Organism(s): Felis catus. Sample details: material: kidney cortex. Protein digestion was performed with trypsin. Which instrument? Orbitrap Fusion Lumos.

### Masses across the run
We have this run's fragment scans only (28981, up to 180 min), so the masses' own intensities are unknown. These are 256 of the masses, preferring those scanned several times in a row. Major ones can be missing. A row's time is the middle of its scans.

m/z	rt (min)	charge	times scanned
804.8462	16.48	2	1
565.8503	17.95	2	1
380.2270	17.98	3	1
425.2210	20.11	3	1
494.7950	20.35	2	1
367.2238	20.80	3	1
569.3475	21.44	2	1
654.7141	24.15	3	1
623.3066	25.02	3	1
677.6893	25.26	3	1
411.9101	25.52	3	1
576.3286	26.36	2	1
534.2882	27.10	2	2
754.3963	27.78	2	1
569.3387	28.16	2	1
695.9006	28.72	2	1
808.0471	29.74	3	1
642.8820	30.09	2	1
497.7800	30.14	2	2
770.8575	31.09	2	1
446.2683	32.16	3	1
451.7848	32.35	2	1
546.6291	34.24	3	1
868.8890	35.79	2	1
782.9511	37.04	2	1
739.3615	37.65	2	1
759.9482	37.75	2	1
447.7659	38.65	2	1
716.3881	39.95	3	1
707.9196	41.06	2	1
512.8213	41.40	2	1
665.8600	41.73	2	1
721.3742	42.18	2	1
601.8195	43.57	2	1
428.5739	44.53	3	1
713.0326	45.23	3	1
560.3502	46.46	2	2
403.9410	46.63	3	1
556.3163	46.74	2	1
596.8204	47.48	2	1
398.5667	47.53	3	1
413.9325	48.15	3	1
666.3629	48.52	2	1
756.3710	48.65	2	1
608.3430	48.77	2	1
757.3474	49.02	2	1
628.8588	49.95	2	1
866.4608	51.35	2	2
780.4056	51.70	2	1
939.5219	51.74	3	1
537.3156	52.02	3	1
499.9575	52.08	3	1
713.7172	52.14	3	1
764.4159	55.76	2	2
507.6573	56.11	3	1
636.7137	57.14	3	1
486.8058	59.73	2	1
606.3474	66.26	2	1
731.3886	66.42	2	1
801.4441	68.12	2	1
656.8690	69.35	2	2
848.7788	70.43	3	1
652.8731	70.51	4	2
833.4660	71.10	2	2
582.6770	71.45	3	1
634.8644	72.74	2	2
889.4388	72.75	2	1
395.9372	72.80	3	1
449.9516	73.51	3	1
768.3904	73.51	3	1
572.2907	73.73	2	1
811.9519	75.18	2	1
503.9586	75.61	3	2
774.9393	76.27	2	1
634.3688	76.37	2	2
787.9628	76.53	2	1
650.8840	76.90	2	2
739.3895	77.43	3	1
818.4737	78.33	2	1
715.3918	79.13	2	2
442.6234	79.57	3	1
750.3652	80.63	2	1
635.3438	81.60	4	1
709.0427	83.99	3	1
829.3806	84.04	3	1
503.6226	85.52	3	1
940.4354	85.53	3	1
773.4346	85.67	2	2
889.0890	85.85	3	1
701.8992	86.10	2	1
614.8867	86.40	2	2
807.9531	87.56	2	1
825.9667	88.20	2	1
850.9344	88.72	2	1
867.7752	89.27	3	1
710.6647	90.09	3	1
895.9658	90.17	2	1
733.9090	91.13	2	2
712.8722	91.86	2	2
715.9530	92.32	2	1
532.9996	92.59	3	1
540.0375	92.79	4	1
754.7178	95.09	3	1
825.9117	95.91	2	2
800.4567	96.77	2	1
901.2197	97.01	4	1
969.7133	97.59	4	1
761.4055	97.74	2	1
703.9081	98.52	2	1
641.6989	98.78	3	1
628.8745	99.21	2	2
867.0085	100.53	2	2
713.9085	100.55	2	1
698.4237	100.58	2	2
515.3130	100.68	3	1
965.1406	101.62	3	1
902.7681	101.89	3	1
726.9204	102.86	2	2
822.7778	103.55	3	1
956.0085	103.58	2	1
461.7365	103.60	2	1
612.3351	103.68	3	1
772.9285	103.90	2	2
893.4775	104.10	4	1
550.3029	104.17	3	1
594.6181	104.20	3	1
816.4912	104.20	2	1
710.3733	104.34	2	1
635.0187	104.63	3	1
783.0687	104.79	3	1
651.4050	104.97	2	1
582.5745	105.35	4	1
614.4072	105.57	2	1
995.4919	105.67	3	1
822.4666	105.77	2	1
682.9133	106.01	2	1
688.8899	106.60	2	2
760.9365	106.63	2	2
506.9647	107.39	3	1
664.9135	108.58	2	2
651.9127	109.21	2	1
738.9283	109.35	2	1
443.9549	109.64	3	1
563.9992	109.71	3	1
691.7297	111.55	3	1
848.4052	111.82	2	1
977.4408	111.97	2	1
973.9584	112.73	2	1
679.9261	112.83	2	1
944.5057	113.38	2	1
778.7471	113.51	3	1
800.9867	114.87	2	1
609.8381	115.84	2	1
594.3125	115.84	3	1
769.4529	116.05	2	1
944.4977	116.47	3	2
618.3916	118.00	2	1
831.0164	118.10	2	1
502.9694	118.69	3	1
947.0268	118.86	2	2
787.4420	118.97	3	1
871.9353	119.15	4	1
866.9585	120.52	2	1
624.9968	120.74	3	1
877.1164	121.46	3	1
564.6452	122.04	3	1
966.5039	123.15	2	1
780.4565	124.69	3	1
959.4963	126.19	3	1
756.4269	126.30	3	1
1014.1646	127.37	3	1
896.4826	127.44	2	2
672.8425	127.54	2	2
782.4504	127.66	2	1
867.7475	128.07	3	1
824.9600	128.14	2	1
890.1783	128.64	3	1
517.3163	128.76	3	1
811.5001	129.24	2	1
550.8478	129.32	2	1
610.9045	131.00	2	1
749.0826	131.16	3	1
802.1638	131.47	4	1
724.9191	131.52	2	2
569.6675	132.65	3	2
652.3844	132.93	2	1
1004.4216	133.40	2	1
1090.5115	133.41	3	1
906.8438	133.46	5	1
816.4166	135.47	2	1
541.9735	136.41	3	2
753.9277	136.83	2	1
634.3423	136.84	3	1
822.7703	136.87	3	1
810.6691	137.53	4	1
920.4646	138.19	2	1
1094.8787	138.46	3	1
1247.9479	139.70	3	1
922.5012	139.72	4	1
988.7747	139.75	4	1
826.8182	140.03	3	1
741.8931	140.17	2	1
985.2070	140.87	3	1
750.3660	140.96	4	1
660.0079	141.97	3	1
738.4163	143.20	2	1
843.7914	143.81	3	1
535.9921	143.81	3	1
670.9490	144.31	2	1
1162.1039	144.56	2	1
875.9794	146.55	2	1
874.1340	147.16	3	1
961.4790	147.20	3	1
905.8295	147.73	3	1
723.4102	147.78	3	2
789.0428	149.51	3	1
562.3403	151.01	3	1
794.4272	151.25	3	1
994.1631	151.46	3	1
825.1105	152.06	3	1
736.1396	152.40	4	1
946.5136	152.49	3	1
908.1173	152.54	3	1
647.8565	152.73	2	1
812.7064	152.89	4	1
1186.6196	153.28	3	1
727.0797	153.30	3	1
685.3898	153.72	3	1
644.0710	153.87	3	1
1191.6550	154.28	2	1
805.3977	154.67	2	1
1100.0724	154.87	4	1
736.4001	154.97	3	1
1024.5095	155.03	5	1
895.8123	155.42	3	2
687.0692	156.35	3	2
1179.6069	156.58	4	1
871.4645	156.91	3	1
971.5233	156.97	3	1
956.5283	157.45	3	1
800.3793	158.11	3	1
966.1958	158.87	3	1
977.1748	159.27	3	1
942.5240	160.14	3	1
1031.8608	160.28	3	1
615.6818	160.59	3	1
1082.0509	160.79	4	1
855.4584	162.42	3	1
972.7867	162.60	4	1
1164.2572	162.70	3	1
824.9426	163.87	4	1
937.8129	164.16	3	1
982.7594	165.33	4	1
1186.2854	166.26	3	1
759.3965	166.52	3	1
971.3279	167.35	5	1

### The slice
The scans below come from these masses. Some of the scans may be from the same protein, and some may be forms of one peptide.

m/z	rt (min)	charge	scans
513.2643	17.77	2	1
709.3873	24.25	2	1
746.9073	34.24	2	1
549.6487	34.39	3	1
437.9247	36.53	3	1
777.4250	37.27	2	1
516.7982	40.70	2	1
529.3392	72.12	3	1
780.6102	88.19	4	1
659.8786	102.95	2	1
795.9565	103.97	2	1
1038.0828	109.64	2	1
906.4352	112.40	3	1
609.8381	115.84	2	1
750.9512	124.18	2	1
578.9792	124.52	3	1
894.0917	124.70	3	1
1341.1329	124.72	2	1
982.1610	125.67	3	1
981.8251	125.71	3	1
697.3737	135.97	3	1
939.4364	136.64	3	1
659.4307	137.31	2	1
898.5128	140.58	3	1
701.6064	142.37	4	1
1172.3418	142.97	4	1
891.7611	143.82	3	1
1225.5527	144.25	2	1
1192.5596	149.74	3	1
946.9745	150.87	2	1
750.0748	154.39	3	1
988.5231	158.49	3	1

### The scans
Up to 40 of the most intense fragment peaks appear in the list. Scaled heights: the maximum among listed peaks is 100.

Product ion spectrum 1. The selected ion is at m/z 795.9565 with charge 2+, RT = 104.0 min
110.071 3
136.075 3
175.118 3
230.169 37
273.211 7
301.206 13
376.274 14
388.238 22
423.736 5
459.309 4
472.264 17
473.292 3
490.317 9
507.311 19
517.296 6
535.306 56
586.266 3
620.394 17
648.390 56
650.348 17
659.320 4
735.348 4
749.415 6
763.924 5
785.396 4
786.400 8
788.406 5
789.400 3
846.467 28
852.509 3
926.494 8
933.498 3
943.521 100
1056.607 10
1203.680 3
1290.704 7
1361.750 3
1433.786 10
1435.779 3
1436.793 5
Interpreted peaks: 376.274 y1 | 490.317 y2 | 650.348 y3 | 749.415 y4 | 846.467 y5 | 423.736 y5++ | 943.521 y6 | 472.264 y6++ | 1056.607 y7 | 1203.680 y8 | 1290.704 y9 | 301.206 b1 | 388.238 b2 | 535.306 b3 | 648.390 b4 | 473.292 y2-NH3 | 926.494 y6-NH3 | 517.296 b3-H2O | 273.211 a1 | 507.311 a3 | 620.394 a4 | 230.169 intact tag
Plausible peptides:
* (tmt)-ASFLPPVC(cam)NK(tmt), 0.99

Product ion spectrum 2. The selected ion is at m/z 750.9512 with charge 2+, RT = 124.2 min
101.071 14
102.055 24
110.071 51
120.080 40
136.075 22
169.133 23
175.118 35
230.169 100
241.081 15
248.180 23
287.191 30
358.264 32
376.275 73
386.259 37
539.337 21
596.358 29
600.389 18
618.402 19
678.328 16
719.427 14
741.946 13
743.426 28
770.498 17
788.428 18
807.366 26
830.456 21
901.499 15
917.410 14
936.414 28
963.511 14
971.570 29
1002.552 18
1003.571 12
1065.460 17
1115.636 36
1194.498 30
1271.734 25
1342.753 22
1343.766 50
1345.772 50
Interpreted peaks: 175.118 y1 | 788.428 y7 | 901.499 y8 | 1002.552 y9 | 1115.636 y10 | 287.191 b1 | 386.259 b2 | 600.389 b4 | 770.498 b6 | 971.570 b8 | 358.264 a2 | 741.946 parent-H2O++ | 102.055 E immonium | 230.169 intact tag
Plausible peptides:
* (tmt)-GVLTLGNSLIER, 0.99

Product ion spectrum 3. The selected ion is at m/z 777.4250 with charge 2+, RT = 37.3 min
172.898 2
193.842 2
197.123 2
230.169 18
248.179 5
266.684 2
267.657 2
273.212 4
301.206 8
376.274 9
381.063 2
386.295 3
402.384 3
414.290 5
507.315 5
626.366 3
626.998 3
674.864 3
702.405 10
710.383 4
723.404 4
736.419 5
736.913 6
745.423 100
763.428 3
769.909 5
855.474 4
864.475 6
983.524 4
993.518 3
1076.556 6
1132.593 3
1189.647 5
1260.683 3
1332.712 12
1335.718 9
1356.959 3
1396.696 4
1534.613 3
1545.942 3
Interpreted peaks: 376.274 y1 | 507.315 y2 | 763.428 y4 | 864.475 y5 | 993.518 y6 | 301.206 b1 | 414.290 b2 | 745.423 y4-H2O | 1076.556 y7-CH4SO | 1189.647 y8-CH4SO | 626.366 b4-CH4SO | 855.474 b6-CH4SO | 273.212 a1 | 386.295 a2 | 230.169 intact tag
Plausible peptides:
* (tmt)-ALM(ox)ETQQMK(tmt), 0.99

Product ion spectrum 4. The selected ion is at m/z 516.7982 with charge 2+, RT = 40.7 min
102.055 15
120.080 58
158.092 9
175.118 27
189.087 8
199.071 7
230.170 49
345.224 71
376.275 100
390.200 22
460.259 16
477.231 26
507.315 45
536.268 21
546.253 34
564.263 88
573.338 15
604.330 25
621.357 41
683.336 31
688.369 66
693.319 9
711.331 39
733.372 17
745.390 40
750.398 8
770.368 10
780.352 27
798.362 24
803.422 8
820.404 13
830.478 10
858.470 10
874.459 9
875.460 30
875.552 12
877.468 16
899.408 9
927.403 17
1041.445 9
Interpreted peaks: 175.118 y1 | 345.224 y3 | 460.259 b2 | 573.338 b3 | 688.369 b4 | 745.390 b5 | 858.470 b6 | 158.092 y1-NH3 | 830.478 a6 | 102.055 E immonium | 230.170 intact tag
Plausible peptides:
* (tmt)-TELDGLR, 0.98

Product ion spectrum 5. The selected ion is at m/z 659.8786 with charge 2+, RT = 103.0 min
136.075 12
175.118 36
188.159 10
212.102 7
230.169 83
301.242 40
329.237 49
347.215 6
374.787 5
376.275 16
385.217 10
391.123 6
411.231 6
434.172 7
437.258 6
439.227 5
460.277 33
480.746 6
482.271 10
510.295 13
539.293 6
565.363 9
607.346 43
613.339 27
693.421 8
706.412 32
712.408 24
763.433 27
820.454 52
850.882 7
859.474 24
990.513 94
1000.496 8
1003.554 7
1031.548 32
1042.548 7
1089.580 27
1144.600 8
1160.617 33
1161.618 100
Interpreted peaks: 175.118 y1 | 613.339 y6 | 712.408 y7 | 859.474 y8 | 990.513 y9 | 329.237 b1 | 460.277 b2 | 607.346 b3 | 706.412 b4 | 763.433 b5 | 820.454 b6 | 1031.548 b8 | 385.217 y3-NH3 | 482.271 y4-NH3 | 539.293 y5-NH3 | 301.242 a1 | 1003.554 a8 | 212.102 internal PN | 230.169 intact tag
Plausible peptides:
* (tmt)-VMFVGGPNIR, 0.99

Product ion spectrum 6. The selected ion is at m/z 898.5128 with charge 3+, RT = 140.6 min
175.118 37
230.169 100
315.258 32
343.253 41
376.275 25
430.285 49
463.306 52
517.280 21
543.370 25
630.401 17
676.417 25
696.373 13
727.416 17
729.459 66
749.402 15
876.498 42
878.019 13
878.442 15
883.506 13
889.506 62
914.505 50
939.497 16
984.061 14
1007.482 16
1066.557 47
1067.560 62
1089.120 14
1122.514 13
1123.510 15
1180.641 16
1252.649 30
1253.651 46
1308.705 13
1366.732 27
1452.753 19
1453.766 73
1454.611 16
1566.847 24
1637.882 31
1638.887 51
Interpreted peaks: 175.118 y1 | 914.505 y8 | 878.019 y13++ | 984.061 y15++ | 1089.120 y17++ | 517.280 b3 | 727.416 b5 | 939.497 b7 | 1067.560 b8 | 1180.641 b9 | 230.169 intact tag
Plausible peptides:
* (tmt)-TGEPIPDQLLK(tmt)EPPFPLSTR, 0.90

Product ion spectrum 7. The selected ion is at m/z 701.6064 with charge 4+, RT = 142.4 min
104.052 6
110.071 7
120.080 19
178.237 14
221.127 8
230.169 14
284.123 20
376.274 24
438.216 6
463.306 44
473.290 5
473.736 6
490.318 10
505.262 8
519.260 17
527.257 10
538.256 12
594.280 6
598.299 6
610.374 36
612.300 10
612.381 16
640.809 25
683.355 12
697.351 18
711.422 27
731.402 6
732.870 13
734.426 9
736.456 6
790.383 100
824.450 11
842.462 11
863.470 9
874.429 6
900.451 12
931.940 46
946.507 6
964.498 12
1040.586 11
Interpreted peaks: 376.274 y1 | 463.306 y2 | 610.374 y3 | 711.422 y4 | 842.462 y5 | 900.451 b5 | 519.260 b6++ | 612.300 b7++ | 640.809 b8++ | 697.351 b9++ | 732.870 b10++ | 790.383 b11++ | 527.257 b11+++ | 874.429 b13++ | 931.940 b14++ | 824.450 y5-H2O | 284.123 internal ADP | 104.052 M immonium | 110.071 H immonium | 120.080 F immonium | 230.169 intact tag
Plausible peptides:
* (tmt)-FWAHEHWGLADPADVMTFSK(tmt), 0.99
Probable co-eluting peptide: (tmt)-LYIDETVNSNIPINLR [z=3] - 612.381 y5 | 734.426 b4 | 863.470 b5 | 1040.586 y9

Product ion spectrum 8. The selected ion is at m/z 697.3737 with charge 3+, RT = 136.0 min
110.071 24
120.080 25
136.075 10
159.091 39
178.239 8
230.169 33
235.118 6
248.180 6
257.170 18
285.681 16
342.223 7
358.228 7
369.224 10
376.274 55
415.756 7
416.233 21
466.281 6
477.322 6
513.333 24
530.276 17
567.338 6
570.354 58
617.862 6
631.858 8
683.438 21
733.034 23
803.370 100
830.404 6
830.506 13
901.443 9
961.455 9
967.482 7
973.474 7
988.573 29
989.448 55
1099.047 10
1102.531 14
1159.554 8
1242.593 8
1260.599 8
Interpreted peaks: 376.274 y1 | 513.333 y2 | 257.170 y2++ | 570.354 y3 | 285.681 y3++ | 683.438 y4 | 342.223 y4++ | 830.506 y5 | 415.756 y5++ | 466.281 y6++ | 988.573 y7 | 358.228 b1 | 530.276 b3 | 803.370 b6 | 989.448 b7 | 1102.531 b8 | 1159.554 b9 | 1260.599 b10 | 1242.593 b10-H2O | 961.455 a7 | 110.071 H immonium | 120.080 F immonium | 159.091 W immonium | 230.169 intact tag
Plausible peptides:
* (tmt)-QGDTGDWIGTFLGHK(tmt), 0.99

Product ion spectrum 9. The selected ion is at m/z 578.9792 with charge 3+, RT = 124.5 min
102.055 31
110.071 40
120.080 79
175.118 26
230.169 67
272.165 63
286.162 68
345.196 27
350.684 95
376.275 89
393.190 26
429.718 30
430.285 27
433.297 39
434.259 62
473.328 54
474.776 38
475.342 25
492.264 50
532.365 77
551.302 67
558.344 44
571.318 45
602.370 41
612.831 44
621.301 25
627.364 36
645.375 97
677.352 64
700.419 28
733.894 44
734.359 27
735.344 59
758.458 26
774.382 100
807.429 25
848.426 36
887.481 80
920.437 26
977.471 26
Interpreted peaks: 175.118 y1 | 393.190 y3 | 621.301 y5 | 735.344 y6 | 848.426 y7 | 977.471 y8 | 430.285 b2 | 558.344 b3 | 645.375 b4 | 758.458 b5 | 627.364 b4-H2O | 102.055 E immonium | 230.169 intact tag
Plausible peptides:
* (tmt)-TVQSLEINLDSMR, 0.99

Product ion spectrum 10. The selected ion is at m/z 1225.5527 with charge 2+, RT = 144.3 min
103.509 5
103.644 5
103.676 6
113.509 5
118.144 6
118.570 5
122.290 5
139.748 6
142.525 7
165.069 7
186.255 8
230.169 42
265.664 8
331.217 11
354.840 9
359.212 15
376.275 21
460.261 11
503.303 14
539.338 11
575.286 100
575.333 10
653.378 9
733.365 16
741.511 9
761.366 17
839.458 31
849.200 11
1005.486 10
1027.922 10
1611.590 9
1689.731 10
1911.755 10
Interpreted peaks: 376.275 y1 | 539.338 y2 | 653.378 y3 | 839.458 y4 | 1689.731 y11 | 359.212 b1 | 460.261 b2 | 575.286 b3 | 761.366 b4 | 1005.486 b6 | 1911.755 b13 | 331.217 a1 | 733.365 a4 | 230.169 intact tag
Plausible peptides:
* (tmt)-ETDWPFC(cam)SDEDWNYK(tmt), 0.99

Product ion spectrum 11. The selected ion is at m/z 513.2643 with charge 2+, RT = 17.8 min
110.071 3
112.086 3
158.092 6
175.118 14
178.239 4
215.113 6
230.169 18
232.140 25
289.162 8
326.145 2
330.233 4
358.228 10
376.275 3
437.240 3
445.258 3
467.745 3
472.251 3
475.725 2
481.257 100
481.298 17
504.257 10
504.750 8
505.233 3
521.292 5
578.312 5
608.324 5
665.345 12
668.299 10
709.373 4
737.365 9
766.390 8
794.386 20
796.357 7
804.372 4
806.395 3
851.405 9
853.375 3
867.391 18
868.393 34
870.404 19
Interpreted peaks: 175.118 y1 | 232.140 y2 | 505.233 y5 | 668.299 y6 | 358.228 b1 | 521.292 b2 | 578.312 b3 | 665.345 b4 | 794.386 b5 | 851.405 b6 | 158.092 y1-NH3 | 215.113 y2-NH3 | 330.233 a1 | 766.390 a5 | 504.257 parent-H2O++ | 504.750 parent-NH3++ | 112.086 R-NH3 immonium | 230.169 intact tag
Plausible peptides:
* (tmt)-QYGSEGR, 0.99

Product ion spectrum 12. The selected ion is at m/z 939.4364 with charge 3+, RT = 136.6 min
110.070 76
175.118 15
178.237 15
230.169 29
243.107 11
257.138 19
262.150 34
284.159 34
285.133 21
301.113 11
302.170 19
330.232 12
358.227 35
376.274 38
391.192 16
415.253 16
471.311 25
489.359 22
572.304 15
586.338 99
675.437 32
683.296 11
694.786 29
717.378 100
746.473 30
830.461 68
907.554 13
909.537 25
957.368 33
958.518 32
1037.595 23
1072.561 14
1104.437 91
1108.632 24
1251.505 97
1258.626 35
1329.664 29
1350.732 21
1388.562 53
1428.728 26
Interpreted peaks: 175.118 y1 | 262.150 y2 | 391.192 y3 | 683.296 y5 | 957.368 y7 | 1104.437 y8 | 1251.505 y9 | 1388.562 y10 | 694.786 y10++ | 358.227 b1 | 471.311 b2 | 586.338 b3 | 717.378 b4 | 830.461 b5 | 958.518 b6 | 1072.561 b7 | 1258.626 b9 | 1329.664 b10 | 1428.728 b11 | 330.232 a1 | 243.107 internal QN | 257.138 internal HF-CO | 285.133 internal HF | 301.113 internal NAD | 110.070 H immonium | 230.169 intact tag
Plausible peptides:
* (tmt)-QLN(deam)MIQNADAVHFFC(cam)NYEESR, 0.99

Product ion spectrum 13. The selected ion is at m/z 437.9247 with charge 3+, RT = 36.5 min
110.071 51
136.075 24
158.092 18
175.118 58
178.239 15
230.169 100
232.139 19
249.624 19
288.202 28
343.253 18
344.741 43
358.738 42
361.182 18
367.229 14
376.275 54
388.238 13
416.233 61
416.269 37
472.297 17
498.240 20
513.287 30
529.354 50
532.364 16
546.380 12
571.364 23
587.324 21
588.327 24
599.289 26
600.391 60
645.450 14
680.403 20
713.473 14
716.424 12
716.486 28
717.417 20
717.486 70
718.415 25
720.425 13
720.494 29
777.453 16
Interpreted peaks: 175.118 y1 | 232.139 y2 | 361.182 y3 | 498.240 y4 | 249.624 y4++ | 599.289 y5 | 416.269 b2 | 529.354 b3 | 600.391 b4 | 713.473 b5 | 158.092 y1-NH3 | 110.071 H immonium | 230.169 intact tag
Plausible peptides:
* (tmt)-SVLALTHEGR, 0.99

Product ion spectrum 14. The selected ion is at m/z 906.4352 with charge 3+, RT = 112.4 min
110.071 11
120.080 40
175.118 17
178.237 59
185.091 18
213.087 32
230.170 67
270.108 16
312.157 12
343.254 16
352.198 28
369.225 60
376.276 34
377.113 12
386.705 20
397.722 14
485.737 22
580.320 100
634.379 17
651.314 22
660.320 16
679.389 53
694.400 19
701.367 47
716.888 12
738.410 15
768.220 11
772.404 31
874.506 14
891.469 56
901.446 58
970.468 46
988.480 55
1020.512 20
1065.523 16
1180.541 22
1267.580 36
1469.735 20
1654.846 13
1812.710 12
Interpreted peaks: 175.118 y1 | 369.225 y3 | 580.320 y5 | 679.389 y6 | 891.469 y8 | 1020.512 y9 | 1180.541 y10 | 1267.580 y11 | 701.367 b5 | 772.404 b6 | 901.446 b7 | 988.480 b8 | 352.198 y3-NH3 | 970.468 b8-H2O | 185.091 internal PS | 213.087 internal PD | 312.157 internal PDV | 377.113 internal SC(cam)E | 120.080 F immonium | 230.170 intact tag
Plausible peptides:
* (tmt)-GTPSEAESFTTLSC(cam)EPDVPNPPR, 0.99

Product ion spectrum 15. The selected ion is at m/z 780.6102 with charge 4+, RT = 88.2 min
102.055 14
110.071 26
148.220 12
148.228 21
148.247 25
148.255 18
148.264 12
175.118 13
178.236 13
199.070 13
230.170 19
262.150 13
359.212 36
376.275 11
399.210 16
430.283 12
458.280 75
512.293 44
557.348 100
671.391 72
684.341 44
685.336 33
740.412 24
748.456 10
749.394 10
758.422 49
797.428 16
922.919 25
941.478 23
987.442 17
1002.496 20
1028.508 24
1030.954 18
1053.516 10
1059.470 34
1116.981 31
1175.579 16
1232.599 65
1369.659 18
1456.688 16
Interpreted peaks: 175.118 y1 | 262.150 y2 | 399.210 y3 | 512.293 y4 | 684.341 y6 | 797.428 y7 | 941.478 y9 | 1028.508 y10 | 1175.579 y11 | 987.442 y18++ | 1030.954 y19++ | 1059.470 y20++ | 1116.981 y21++ | 359.212 b1 | 458.280 b2 | 557.348 b3 | 671.391 b4 | 758.422 b5 | 1002.496 b7 | 740.412 b5-H2O | 430.283 a2 | 102.055 E immonium | 110.071 H immonium | 230.170 intact tag
Plausible peptides:
* (tmt)-EVVNSEDGSDC(cam)DLSHAFSGSLGDLHSR, 0.99

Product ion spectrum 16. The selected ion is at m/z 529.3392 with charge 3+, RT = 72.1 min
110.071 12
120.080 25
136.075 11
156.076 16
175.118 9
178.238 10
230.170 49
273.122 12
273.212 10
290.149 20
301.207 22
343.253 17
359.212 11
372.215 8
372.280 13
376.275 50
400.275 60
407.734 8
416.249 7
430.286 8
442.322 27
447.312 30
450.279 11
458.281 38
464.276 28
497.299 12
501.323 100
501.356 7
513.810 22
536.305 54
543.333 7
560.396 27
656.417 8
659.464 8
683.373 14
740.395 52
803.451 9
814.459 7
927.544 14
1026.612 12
Interpreted peaks: 376.275 y1 | 447.312 y2 | 560.396 y3 | 659.464 y4 | 372.215 b4++ | 814.459 b5 | 407.734 b5++ | 927.544 b6 | 464.276 b6++ | 1026.612 b7 | 513.810 b7++ | 430.286 y2-NH3 | 230.170 intact tag
Plausible peptides:
* (tmt)-RVEEALVLAK(tmt), 0.99

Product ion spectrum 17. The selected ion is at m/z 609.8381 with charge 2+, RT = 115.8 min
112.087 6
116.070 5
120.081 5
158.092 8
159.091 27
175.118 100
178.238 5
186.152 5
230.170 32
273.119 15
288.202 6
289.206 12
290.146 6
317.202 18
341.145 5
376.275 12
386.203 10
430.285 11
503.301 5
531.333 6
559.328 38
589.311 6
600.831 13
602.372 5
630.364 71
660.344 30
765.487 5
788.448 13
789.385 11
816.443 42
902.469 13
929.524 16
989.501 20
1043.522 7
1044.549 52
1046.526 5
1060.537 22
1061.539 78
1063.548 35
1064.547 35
Interpreted peaks: 175.118 y1 | 290.146 y2 | 589.311 y4 | 660.344 y5 | 789.385 y6 | 902.469 y7 | 317.202 b1 | 430.285 b2 | 559.328 b3 | 630.364 b4 | 816.443 b5 | 929.524 b6 | 1044.549 b7 | 158.092 y1-NH3 | 273.119 y2-NH3 | 386.203 y3-NH3 | 289.206 a1 | 531.333 a3 | 602.372 a4 | 788.448 a5 | 600.831 parent-H2O++ | 112.087 R-NH3 immonium | 159.091 W immonium | 230.170 intact tag
Plausible peptides:
* (tmt)-SLEAWLDR, 0.99

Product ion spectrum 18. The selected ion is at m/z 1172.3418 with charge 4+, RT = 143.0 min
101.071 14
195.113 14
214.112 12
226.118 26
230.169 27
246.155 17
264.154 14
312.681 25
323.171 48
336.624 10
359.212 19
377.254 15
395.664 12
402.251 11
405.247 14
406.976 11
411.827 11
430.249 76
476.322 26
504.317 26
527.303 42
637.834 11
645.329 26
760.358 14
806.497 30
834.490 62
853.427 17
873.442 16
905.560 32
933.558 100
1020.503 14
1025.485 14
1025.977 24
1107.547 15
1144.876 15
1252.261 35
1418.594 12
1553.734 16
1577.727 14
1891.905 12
Interpreted peaks: 246.155 y2 | 645.329 y6 | 323.171 y6++ | 760.358 y7 | 873.442 y8 | 1020.503 y9 | 1025.485 y18++ | 359.212 b1 | 430.249 b2 | 527.303 b3 | 834.490 b6 | 933.558 b7 | 402.251 a2 | 806.497 a6 | 905.560 a7 | 195.113 internal PP | 226.118 internal PQ | 405.247 internal PPPL | 504.317 internal PPPLV | 101.071 Q immonium | 230.169 intact tag
Plausible peptides:
* (tmt)-EAPPPLVPPQPAASPPEEDK(tmt)MPPYDEQTQAFIDAAQEAR, 0.90

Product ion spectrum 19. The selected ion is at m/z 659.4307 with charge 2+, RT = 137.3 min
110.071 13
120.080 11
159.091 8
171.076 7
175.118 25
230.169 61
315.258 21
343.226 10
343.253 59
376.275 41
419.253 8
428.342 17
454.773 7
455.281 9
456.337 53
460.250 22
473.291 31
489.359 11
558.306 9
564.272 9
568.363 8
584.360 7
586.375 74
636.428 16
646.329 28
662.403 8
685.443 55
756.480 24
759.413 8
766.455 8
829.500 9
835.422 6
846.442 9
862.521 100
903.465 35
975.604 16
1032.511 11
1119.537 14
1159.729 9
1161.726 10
Interpreted peaks: 376.275 y1 | 489.359 y2 | 636.428 y3 | 862.521 y5 | 975.604 y6 | 343.253 b1 | 456.337 b2 | 829.500 b5 | 315.258 a1 | 428.342 a2 | 120.080 F immonium | 230.169 intact tag
Plausible peptides:
* (tmt)-LIPEFIK(tmt), 0.98

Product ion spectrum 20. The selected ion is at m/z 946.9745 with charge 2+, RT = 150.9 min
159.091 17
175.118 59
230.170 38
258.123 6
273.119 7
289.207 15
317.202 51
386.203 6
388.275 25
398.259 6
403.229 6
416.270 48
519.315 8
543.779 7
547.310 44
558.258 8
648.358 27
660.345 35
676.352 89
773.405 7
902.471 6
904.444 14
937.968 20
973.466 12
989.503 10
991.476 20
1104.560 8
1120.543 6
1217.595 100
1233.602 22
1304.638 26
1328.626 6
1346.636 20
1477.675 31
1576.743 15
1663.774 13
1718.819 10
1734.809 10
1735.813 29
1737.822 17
Against scan 17, this peptide measures about 674.27 Da heavier. Shared peaks include scan 17's b1, y1, y5 and y7. Shifted by that mass: scan 17's b2 to 1104.560 (b8 here), b3 to 1233.602 (b9 here), b4 to 1304.638 (b10 here), b7 to 1718.819 (b13 here).
Interpreted peaks: 175.118 y1 | 403.229 y3 | 660.345 y5 | 902.471 y7 | 989.503 y8 | 1120.543 y9 | 1217.595 y10 | 1346.636 y11 | 1477.675 y12 | 1576.743 y13 | 317.202 b1 | 416.270 b2 | 547.310 b3 | 676.352 b4 | 773.405 b5 | 904.444 b6 | 991.476 b7 | 1104.560 b8 | 1233.602 b9 | 1304.638 b10 | 1718.819 b13 | 273.119 y2-NH3 | 386.203 y3-NH3 | 1328.626 y11-H2O | 398.259 b2-H2O | 973.466 b7-H2O | 289.207 a1 | 388.275 a2 | 519.315 a3 | 648.358 a4 | 937.968 parent-H2O++ | 258.123 internal AW | 558.258 internal PMSLE | 159.091 W immonium | 230.170 intact tag
Plausible peptides:
* (tmt)-SVMEPMSLEAWLDR, 0.99

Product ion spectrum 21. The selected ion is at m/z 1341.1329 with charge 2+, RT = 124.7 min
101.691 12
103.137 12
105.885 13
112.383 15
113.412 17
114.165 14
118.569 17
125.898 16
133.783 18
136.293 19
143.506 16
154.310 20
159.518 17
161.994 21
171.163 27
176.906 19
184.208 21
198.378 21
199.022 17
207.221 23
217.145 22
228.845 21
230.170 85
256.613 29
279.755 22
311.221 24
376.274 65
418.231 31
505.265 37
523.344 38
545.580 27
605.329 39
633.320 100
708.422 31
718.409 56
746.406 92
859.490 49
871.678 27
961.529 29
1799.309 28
Interpreted peaks: 376.274 y1 | 523.344 y2 | 708.422 y4 | 418.231 b2 | 505.265 b3 | 633.320 b4 | 746.406 b5 | 859.490 b6 | 605.329 a4 | 718.409 a5 | 230.170 intact tag
Plausible peptides:
* (tmt)-GMSQLITMSC(cam)GSC(cam)SNENAFK(tmt) at M+1, 0.90

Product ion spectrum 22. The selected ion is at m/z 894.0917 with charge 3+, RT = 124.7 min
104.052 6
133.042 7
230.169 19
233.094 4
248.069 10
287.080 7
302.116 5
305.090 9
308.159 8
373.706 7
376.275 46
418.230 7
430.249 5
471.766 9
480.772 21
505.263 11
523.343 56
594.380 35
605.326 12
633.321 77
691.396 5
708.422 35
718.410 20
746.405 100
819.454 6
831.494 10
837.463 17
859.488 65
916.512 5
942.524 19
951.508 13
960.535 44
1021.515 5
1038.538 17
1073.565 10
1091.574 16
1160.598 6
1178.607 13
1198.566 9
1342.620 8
Interpreted peaks: 376.275 y1 | 523.343 y2 | 594.380 y3 | 708.422 y4 | 837.463 y5 | 951.508 y6 | 1038.538 y7 | 1198.566 y8 | 1342.620 y10 | 418.230 b2 | 505.263 b3 | 633.321 b4 | 746.405 b5 | 859.488 b6 | 960.535 b7 | 1091.574 b8 | 1178.607 b9 | 691.396 y4-NH3 | 819.454 y5-H2O | 1021.515 y7-NH3 | 942.524 b7-H2O | 1073.565 b8-H2O | 1160.598 b9-H2O | 605.326 a4 | 718.410 a5 | 831.494 a6 | 233.094 internal TM | 248.069 internal SC(cam) | 287.080 internal SC(cam)G-H2O | 305.090 internal SC(cam)G | 104.052 M immonium | 133.042 C(cam) immonium | 230.169 intact tag
Plausible peptides:
* (tmt)-GMSQLITMSC(cam)GSC(cam)SNENAFK(tmt), 0.99

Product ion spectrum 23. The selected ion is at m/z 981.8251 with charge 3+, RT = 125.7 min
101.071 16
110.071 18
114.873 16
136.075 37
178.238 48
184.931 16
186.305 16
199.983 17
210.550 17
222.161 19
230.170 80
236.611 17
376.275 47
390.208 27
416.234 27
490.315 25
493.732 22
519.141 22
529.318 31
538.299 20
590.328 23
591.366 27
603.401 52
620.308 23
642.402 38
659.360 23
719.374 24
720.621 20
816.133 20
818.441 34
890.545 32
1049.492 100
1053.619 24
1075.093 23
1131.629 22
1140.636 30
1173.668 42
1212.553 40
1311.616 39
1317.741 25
Interpreted peaks: 376.275 y1 | 490.315 y2 | 603.401 y3 | 890.545 y6 | 1053.619 y7 | 1140.636 y8 | 416.234 b2 | 659.360 b5 | 1049.492 b9 | 1212.553 b10 | 1311.616 b11 | 101.071 Q immonium | 136.075 Y immonium | 230.170 intact tag
Plausible peptides:
* (tmt)-EGSVGSTSDYVSQNYSYSSILNK(tmt), 0.99

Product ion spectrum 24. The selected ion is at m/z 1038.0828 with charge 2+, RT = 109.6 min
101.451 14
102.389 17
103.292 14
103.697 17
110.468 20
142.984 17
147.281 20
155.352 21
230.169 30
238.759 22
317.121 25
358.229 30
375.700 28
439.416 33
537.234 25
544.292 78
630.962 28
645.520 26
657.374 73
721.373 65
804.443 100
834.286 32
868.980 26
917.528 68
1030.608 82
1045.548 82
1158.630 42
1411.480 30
Interpreted peaks: 721.373 y6 | 1045.548 y10 | 1158.630 y11 | 358.229 b1 | 544.292 b3 | 657.374 b4 | 804.443 b5 | 917.528 b6 | 1030.608 b7 | 230.169 intact tag
Plausible peptides:
* (tmt)-QGEIFLLPAGVPHSPQR, 0.90

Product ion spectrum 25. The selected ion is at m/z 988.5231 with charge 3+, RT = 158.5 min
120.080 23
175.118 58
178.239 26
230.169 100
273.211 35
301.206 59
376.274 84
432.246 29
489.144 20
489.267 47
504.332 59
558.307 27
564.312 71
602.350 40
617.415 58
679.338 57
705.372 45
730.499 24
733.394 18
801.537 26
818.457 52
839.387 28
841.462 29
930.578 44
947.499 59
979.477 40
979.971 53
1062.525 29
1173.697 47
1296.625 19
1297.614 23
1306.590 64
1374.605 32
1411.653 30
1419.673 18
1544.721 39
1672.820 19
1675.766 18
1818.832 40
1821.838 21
Interpreted peaks: 376.274 y1 | 504.332 y2 | 617.415 y3 | 730.499 y4 | 801.537 y5 | 930.578 y6 | 1173.697 y9 | 558.307 b3 | 705.372 b4 | 818.457 b5 | 947.499 b6 | 1062.525 b7 | 1306.590 b9 | 1419.673 b10 | 489.144 internal EDED | 120.080 F immonium | 230.169 intact tag
Plausible peptides:
* (tmt)-QEAFLEDEDLGNSLGSVEALLQK(tmt), 0.99

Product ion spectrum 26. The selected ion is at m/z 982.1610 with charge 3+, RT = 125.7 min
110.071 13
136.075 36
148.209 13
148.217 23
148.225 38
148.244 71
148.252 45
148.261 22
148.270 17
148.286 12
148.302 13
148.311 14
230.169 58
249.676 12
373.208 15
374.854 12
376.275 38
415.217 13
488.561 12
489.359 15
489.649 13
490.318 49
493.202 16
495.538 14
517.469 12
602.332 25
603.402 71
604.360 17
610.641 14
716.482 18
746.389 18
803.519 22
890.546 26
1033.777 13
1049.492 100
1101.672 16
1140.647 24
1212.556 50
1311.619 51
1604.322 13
Interpreted peaks: 376.275 y1 | 490.318 y2 | 603.402 y3 | 716.482 y4 | 803.519 y5 | 890.546 y6 | 1140.647 y8 | 602.332 b4 | 746.389 b6 | 1049.492 b9 | 1212.556 b10 | 1311.619 b11 | 493.202 internal SQNY | 136.075 Y immonium | 230.169 intact tag
Plausible peptides:
* (tmt)-EGSVGSTSDYVSQNYSYSSILNK(tmt) at M+1, 0.99

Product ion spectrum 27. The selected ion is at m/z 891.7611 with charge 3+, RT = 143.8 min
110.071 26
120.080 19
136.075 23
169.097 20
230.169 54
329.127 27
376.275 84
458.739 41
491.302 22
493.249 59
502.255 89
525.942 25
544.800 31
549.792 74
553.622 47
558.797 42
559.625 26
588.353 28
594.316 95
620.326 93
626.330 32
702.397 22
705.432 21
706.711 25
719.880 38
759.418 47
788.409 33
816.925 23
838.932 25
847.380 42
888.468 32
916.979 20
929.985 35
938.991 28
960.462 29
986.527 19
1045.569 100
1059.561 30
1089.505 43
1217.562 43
Interpreted peaks: 376.275 y1 | 491.302 y2 | 588.353 y3 | 702.397 y5 | 759.418 y6 | 847.380 b5 | 960.462 b6 | 1089.505 b7 | 1217.562 b8 | 120.080 F immonium | 136.075 Y immonium | 230.169 intact tag
Plausible peptides:
* (tmt)-IDC(cam)DNLEQYFMQQGGGPDK(tmt), 0.99

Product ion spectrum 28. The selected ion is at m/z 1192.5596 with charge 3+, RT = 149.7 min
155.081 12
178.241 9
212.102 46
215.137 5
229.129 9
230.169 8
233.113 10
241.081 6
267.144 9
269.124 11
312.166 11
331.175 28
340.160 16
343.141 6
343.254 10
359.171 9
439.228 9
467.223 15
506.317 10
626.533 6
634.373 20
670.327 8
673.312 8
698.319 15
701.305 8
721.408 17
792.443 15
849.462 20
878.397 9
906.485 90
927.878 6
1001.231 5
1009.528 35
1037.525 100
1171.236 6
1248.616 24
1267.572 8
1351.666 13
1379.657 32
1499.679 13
Interpreted peaks: 233.113 y2 | 1499.679 y16 | 343.254 b1 | 506.317 b2 | 634.373 b3 | 721.408 b4 | 792.443 b5 | 849.462 b6 | 906.485 b7 | 1037.525 b8 | 1248.616 b11 | 1379.657 b12 | 1009.528 a8 | 1351.666 a12 | 155.081 internal PG | 212.102 internal PGG | 215.137 internal TI | 269.124 internal PGGG | 340.160 internal PGGGA | 343.141 internal GGMP | 359.171 internal PGGF | 467.223 internal PPSGGA | 230.169 intact tag
Plausible peptides:
* (tmt)-LYQSAGGMPGGMPGGFPGGGAPPSGGASSGPTIEEVD, 0.90

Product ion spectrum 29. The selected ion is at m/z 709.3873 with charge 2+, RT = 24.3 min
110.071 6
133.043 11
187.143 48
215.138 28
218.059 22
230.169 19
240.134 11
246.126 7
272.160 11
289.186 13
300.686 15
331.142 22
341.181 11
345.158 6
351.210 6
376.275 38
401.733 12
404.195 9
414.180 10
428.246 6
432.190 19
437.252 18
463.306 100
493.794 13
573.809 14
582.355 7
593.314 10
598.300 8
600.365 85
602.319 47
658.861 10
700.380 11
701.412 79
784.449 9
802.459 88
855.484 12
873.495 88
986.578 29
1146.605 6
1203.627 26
Interpreted peaks: 376.275 y1 | 463.306 y2 | 600.365 y3 | 701.412 y4 | 802.459 y5 | 401.733 y5++ | 873.495 y6 | 437.252 y6++ | 986.578 y7 | 493.794 y7++ | 1146.605 y8 | 573.809 y8++ | 1203.627 y9 | 602.319 y9++ | 658.861 y10++ | 215.138 b2 | 272.160 b3 | 432.190 b4 | 582.355 y3-H2O | 784.449 y5-H2O | 855.484 y6-H2O | 428.246 y6-H2O++ | 593.314 y9-H2O++ | 414.180 b4-H2O | 598.300 b6-H2O | 187.143 a2 | 404.195 a4 | 700.380 parent-H2O++ | 218.059 internal GC(cam) | 331.142 internal LGC(cam) | 345.158 internal C(cam)LA | 110.071 H immonium | 133.043 C(cam) immonium | 230.169 intact tag
Plausible peptides:
* TLGC(cam)LATTHSK(tmt), 0.99

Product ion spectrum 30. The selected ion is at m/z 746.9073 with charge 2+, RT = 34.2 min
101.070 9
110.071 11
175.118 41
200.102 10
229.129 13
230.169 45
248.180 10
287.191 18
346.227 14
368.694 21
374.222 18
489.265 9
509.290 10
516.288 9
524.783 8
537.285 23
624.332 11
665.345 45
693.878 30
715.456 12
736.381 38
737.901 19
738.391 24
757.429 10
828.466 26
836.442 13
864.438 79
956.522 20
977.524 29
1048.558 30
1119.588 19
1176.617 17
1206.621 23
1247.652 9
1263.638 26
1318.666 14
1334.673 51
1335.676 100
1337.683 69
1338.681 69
Interpreted peaks: 175.118 y1 | 516.288 y5 | 757.429 y7 | 828.466 y8 | 956.522 y9 | 1119.588 y10 | 1206.621 y11 | 287.191 b1 | 374.222 b2 | 537.285 b3 | 665.345 b4 | 736.381 b5 | 864.438 b6 | 977.524 b7 | 1048.558 b8 | 1176.617 b9 | 1247.652 b10 | 229.129 y2-NH3 | 346.227 a2 | 509.290 a3 | 836.442 a6 | 737.901 parent-H2O++ | 738.391 parent-NH3++ | 200.102 internal QA | 101.070 Q immonium | 230.169 intact tag
Plausible peptides:
* (tmt)-GSYQAQIAQAAR, 0.99

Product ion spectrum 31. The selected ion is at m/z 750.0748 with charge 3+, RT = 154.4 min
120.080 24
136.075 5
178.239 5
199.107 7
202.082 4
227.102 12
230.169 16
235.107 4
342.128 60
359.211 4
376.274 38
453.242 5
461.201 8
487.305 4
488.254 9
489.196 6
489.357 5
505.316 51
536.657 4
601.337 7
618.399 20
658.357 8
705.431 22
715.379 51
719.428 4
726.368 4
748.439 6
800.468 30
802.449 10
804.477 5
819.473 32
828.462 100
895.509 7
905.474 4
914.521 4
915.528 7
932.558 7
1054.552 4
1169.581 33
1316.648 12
Interpreted peaks: 376.274 y1 | 505.316 y2 | 618.399 y3 | 705.431 y4 | 819.473 y5 | 932.558 y6 | 359.211 b1 | 488.254 b2 | 601.337 b3 | 658.357 b4 | 715.379 b5 | 828.462 b6 | 1054.552 b8 | 1169.581 b9 | 1316.648 b10 | 487.305 y2-H2O | 802.449 y5-NH3 | 915.528 y6-NH3 | 800.468 a6 | 199.107 internal PE-CO | 202.082 internal NS | 227.102 internal PE | 342.128 internal PED | 489.196 internal PEDF | 120.080 F immonium | 230.169 intact tag
Plausible peptides:
* (tmt)-EELGGLPEDFLNSLEK(tmt), 0.99

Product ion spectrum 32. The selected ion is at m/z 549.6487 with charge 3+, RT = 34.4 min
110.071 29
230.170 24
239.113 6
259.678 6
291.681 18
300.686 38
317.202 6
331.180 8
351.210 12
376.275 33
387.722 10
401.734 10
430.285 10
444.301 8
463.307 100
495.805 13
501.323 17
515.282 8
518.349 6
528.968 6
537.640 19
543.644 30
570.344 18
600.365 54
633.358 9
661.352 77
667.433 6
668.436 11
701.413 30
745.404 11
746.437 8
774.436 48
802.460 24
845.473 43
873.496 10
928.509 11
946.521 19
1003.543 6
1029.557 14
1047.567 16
Relative to scan 29, this peptide measures about 229.16 Da heavier. The peaks in common include that scan's y1, y2, y3, y4, y5, y5++ and y6. Shifted by that mass: that scan's b2 to 444.301, b3 to 501.323, b4 to 661.352.
Interpreted peaks: 376.275 y1 | 463.307 y2 | 600.365 y3 | 300.686 y3++ | 701.413 y4 | 351.210 y4++ | 802.460 y5 | 401.734 y5++ | 873.496 y6 | 444.301 b2 | 501.323 b3 | 661.352 b4 | 774.436 b5 | 845.473 b6 | 946.521 b7 | 1047.567 b8 | 291.681 y3-H2O++ | 928.509 b7-H2O | 1029.557 b8-H2O | 633.358 a4 | 746.437 a5 | 543.644 parent-H2O+++ | 239.113 internal TH | 110.071 H immonium | 230.170 intact tag
Plausible peptides:
* (tmt)-TLGC(cam)LATTHSK(tmt), 0.99

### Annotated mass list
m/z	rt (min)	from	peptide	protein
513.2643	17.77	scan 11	(tmt)-QYGSEGR	TMED9
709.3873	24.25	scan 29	TLGC(cam)LATTHSK(tmt)	ABAT
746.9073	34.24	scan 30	(tmt)-GSYQAQIAQAAR	ACSS1
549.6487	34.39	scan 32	(tmt)-TLGC(cam)LATTHSK(tmt)	ABAT
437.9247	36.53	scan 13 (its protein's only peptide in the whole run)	(tmt)-SVLALTHEGR	PTGFRN (rests on one peptide)
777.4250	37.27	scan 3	(tmt)-ALM(ox)ETQQMK(tmt)	FGA
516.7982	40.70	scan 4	(tmt)-TELDGLR	HAAO
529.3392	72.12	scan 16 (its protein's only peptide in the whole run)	(tmt)-RVEEALVLAK(tmt)	TGFBRAP1 (rests on one peptide)
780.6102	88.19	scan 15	(tmt)-EVVNSEDGSDC(cam)DLSHAFSGSLGDLHSR	FGA
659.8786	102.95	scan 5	(tmt)-VMFVGGPNIR	HAAO
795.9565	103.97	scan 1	(tmt)-ASFLPPVC(cam)NK(tmt)	HAAO
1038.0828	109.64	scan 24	(tmt)-QGEIFLLPAGVPHSPQR	HAAO
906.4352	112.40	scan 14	(tmt)-GTPSEAESFTTLSC(cam)EPDVPNPPR	FNDC3A
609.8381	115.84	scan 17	(tmt)-SLEAWLDR	HAAO
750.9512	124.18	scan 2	(tmt)-GVLTLGNSLIER	SPTA1
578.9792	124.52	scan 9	(tmt)-TVQSLEINLDSMR	KRT18
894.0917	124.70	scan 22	(tmt)-GMSQLITMSC(cam)GSC(cam)SNENAFK(tmt)	ABAT
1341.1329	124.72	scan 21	(tmt)-GMSQLITMSC(cam)GSC(cam)SNENAFK(tmt) at M+1	ABAT
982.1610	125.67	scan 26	(tmt)-EGSVGSTSDYVSQNYSYSSILNK(tmt) at M+1	USP47
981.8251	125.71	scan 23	(tmt)-EGSVGSTSDYVSQNYSYSSILNK(tmt)	USP47
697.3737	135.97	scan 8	(tmt)-QGDTGDWIGTFLGHK(tmt)	STRAP
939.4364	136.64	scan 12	(tmt)-QLN(deam)MIQNADAVHFFC(cam)NYEESR	ABAT
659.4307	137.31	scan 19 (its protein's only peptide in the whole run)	(tmt)-LIPEFIK(tmt)	RFTN1 (rests on one peptide)
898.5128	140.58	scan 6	(tmt)-TGEPIPDQLLK(tmt)EPPFPLSTR	HAAO
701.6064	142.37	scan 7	(tmt)-FWAHEHWGLADPADVMTFSK(tmt)	ABAT
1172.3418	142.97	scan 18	(tmt)-EAPPPLVPPQPAASPPEEDK(tmt)MPPYDEQTQAFIDAAQEAR	PRKCSH
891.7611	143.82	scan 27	(tmt)-IDC(cam)DNLEQYFMQQGGGPDK(tmt)	DDX1
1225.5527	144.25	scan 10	(tmt)-ETDWPFC(cam)SDEDWNYK(tmt)	FGA
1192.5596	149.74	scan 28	(tmt)-LYQSAGGMPGGMPGGFPGGGAPPSGGASSGPTIEEVD	HSPA8
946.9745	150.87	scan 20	(tmt)-SVMEPMSLEAWLDR	HAAO
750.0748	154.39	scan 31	(tmt)-EELGGLPEDFLNSLEK(tmt)	THOP1
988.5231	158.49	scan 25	(tmt)-QEAFLEDEDLGNSLGSVEALLQK(tmt)	SPTA1

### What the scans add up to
- Scans 1, 4, 5, 6, 17, 20 and 24: 7 peptides of 3-hydroxyanthranilate 3,4-dioxygenase (HAAO, A0ABI7XLV2). These scans cover residues 16-25, 34-43, 79-95, 111-117 and 156-189 of its 261 residues.
- Scans 2 and 25: 2 peptides of Spectrin alpha, erythrocytic 1 (SPTA1, A0ABI7X200). These scans cover residues 486-508 and 1576-1587 of its 2436 residues.
- Scans 3, 10 and 15: 3 peptides of Fibrinogen alpha chain (FGA, A0ABI7Z0H7). These scans cover residues 49-63, 250-258 and 525-551 of its 901 residues.
- Scans 7, 12, 21, 22, 29 and 32: 4 peptides of 4-aminobutyrate aminotransferase, mitochondrial (ABAT, A0ABI7WQ92). These scans cover residues 61-81, 154-173, 221-231 and 338-357 of its 500 residues.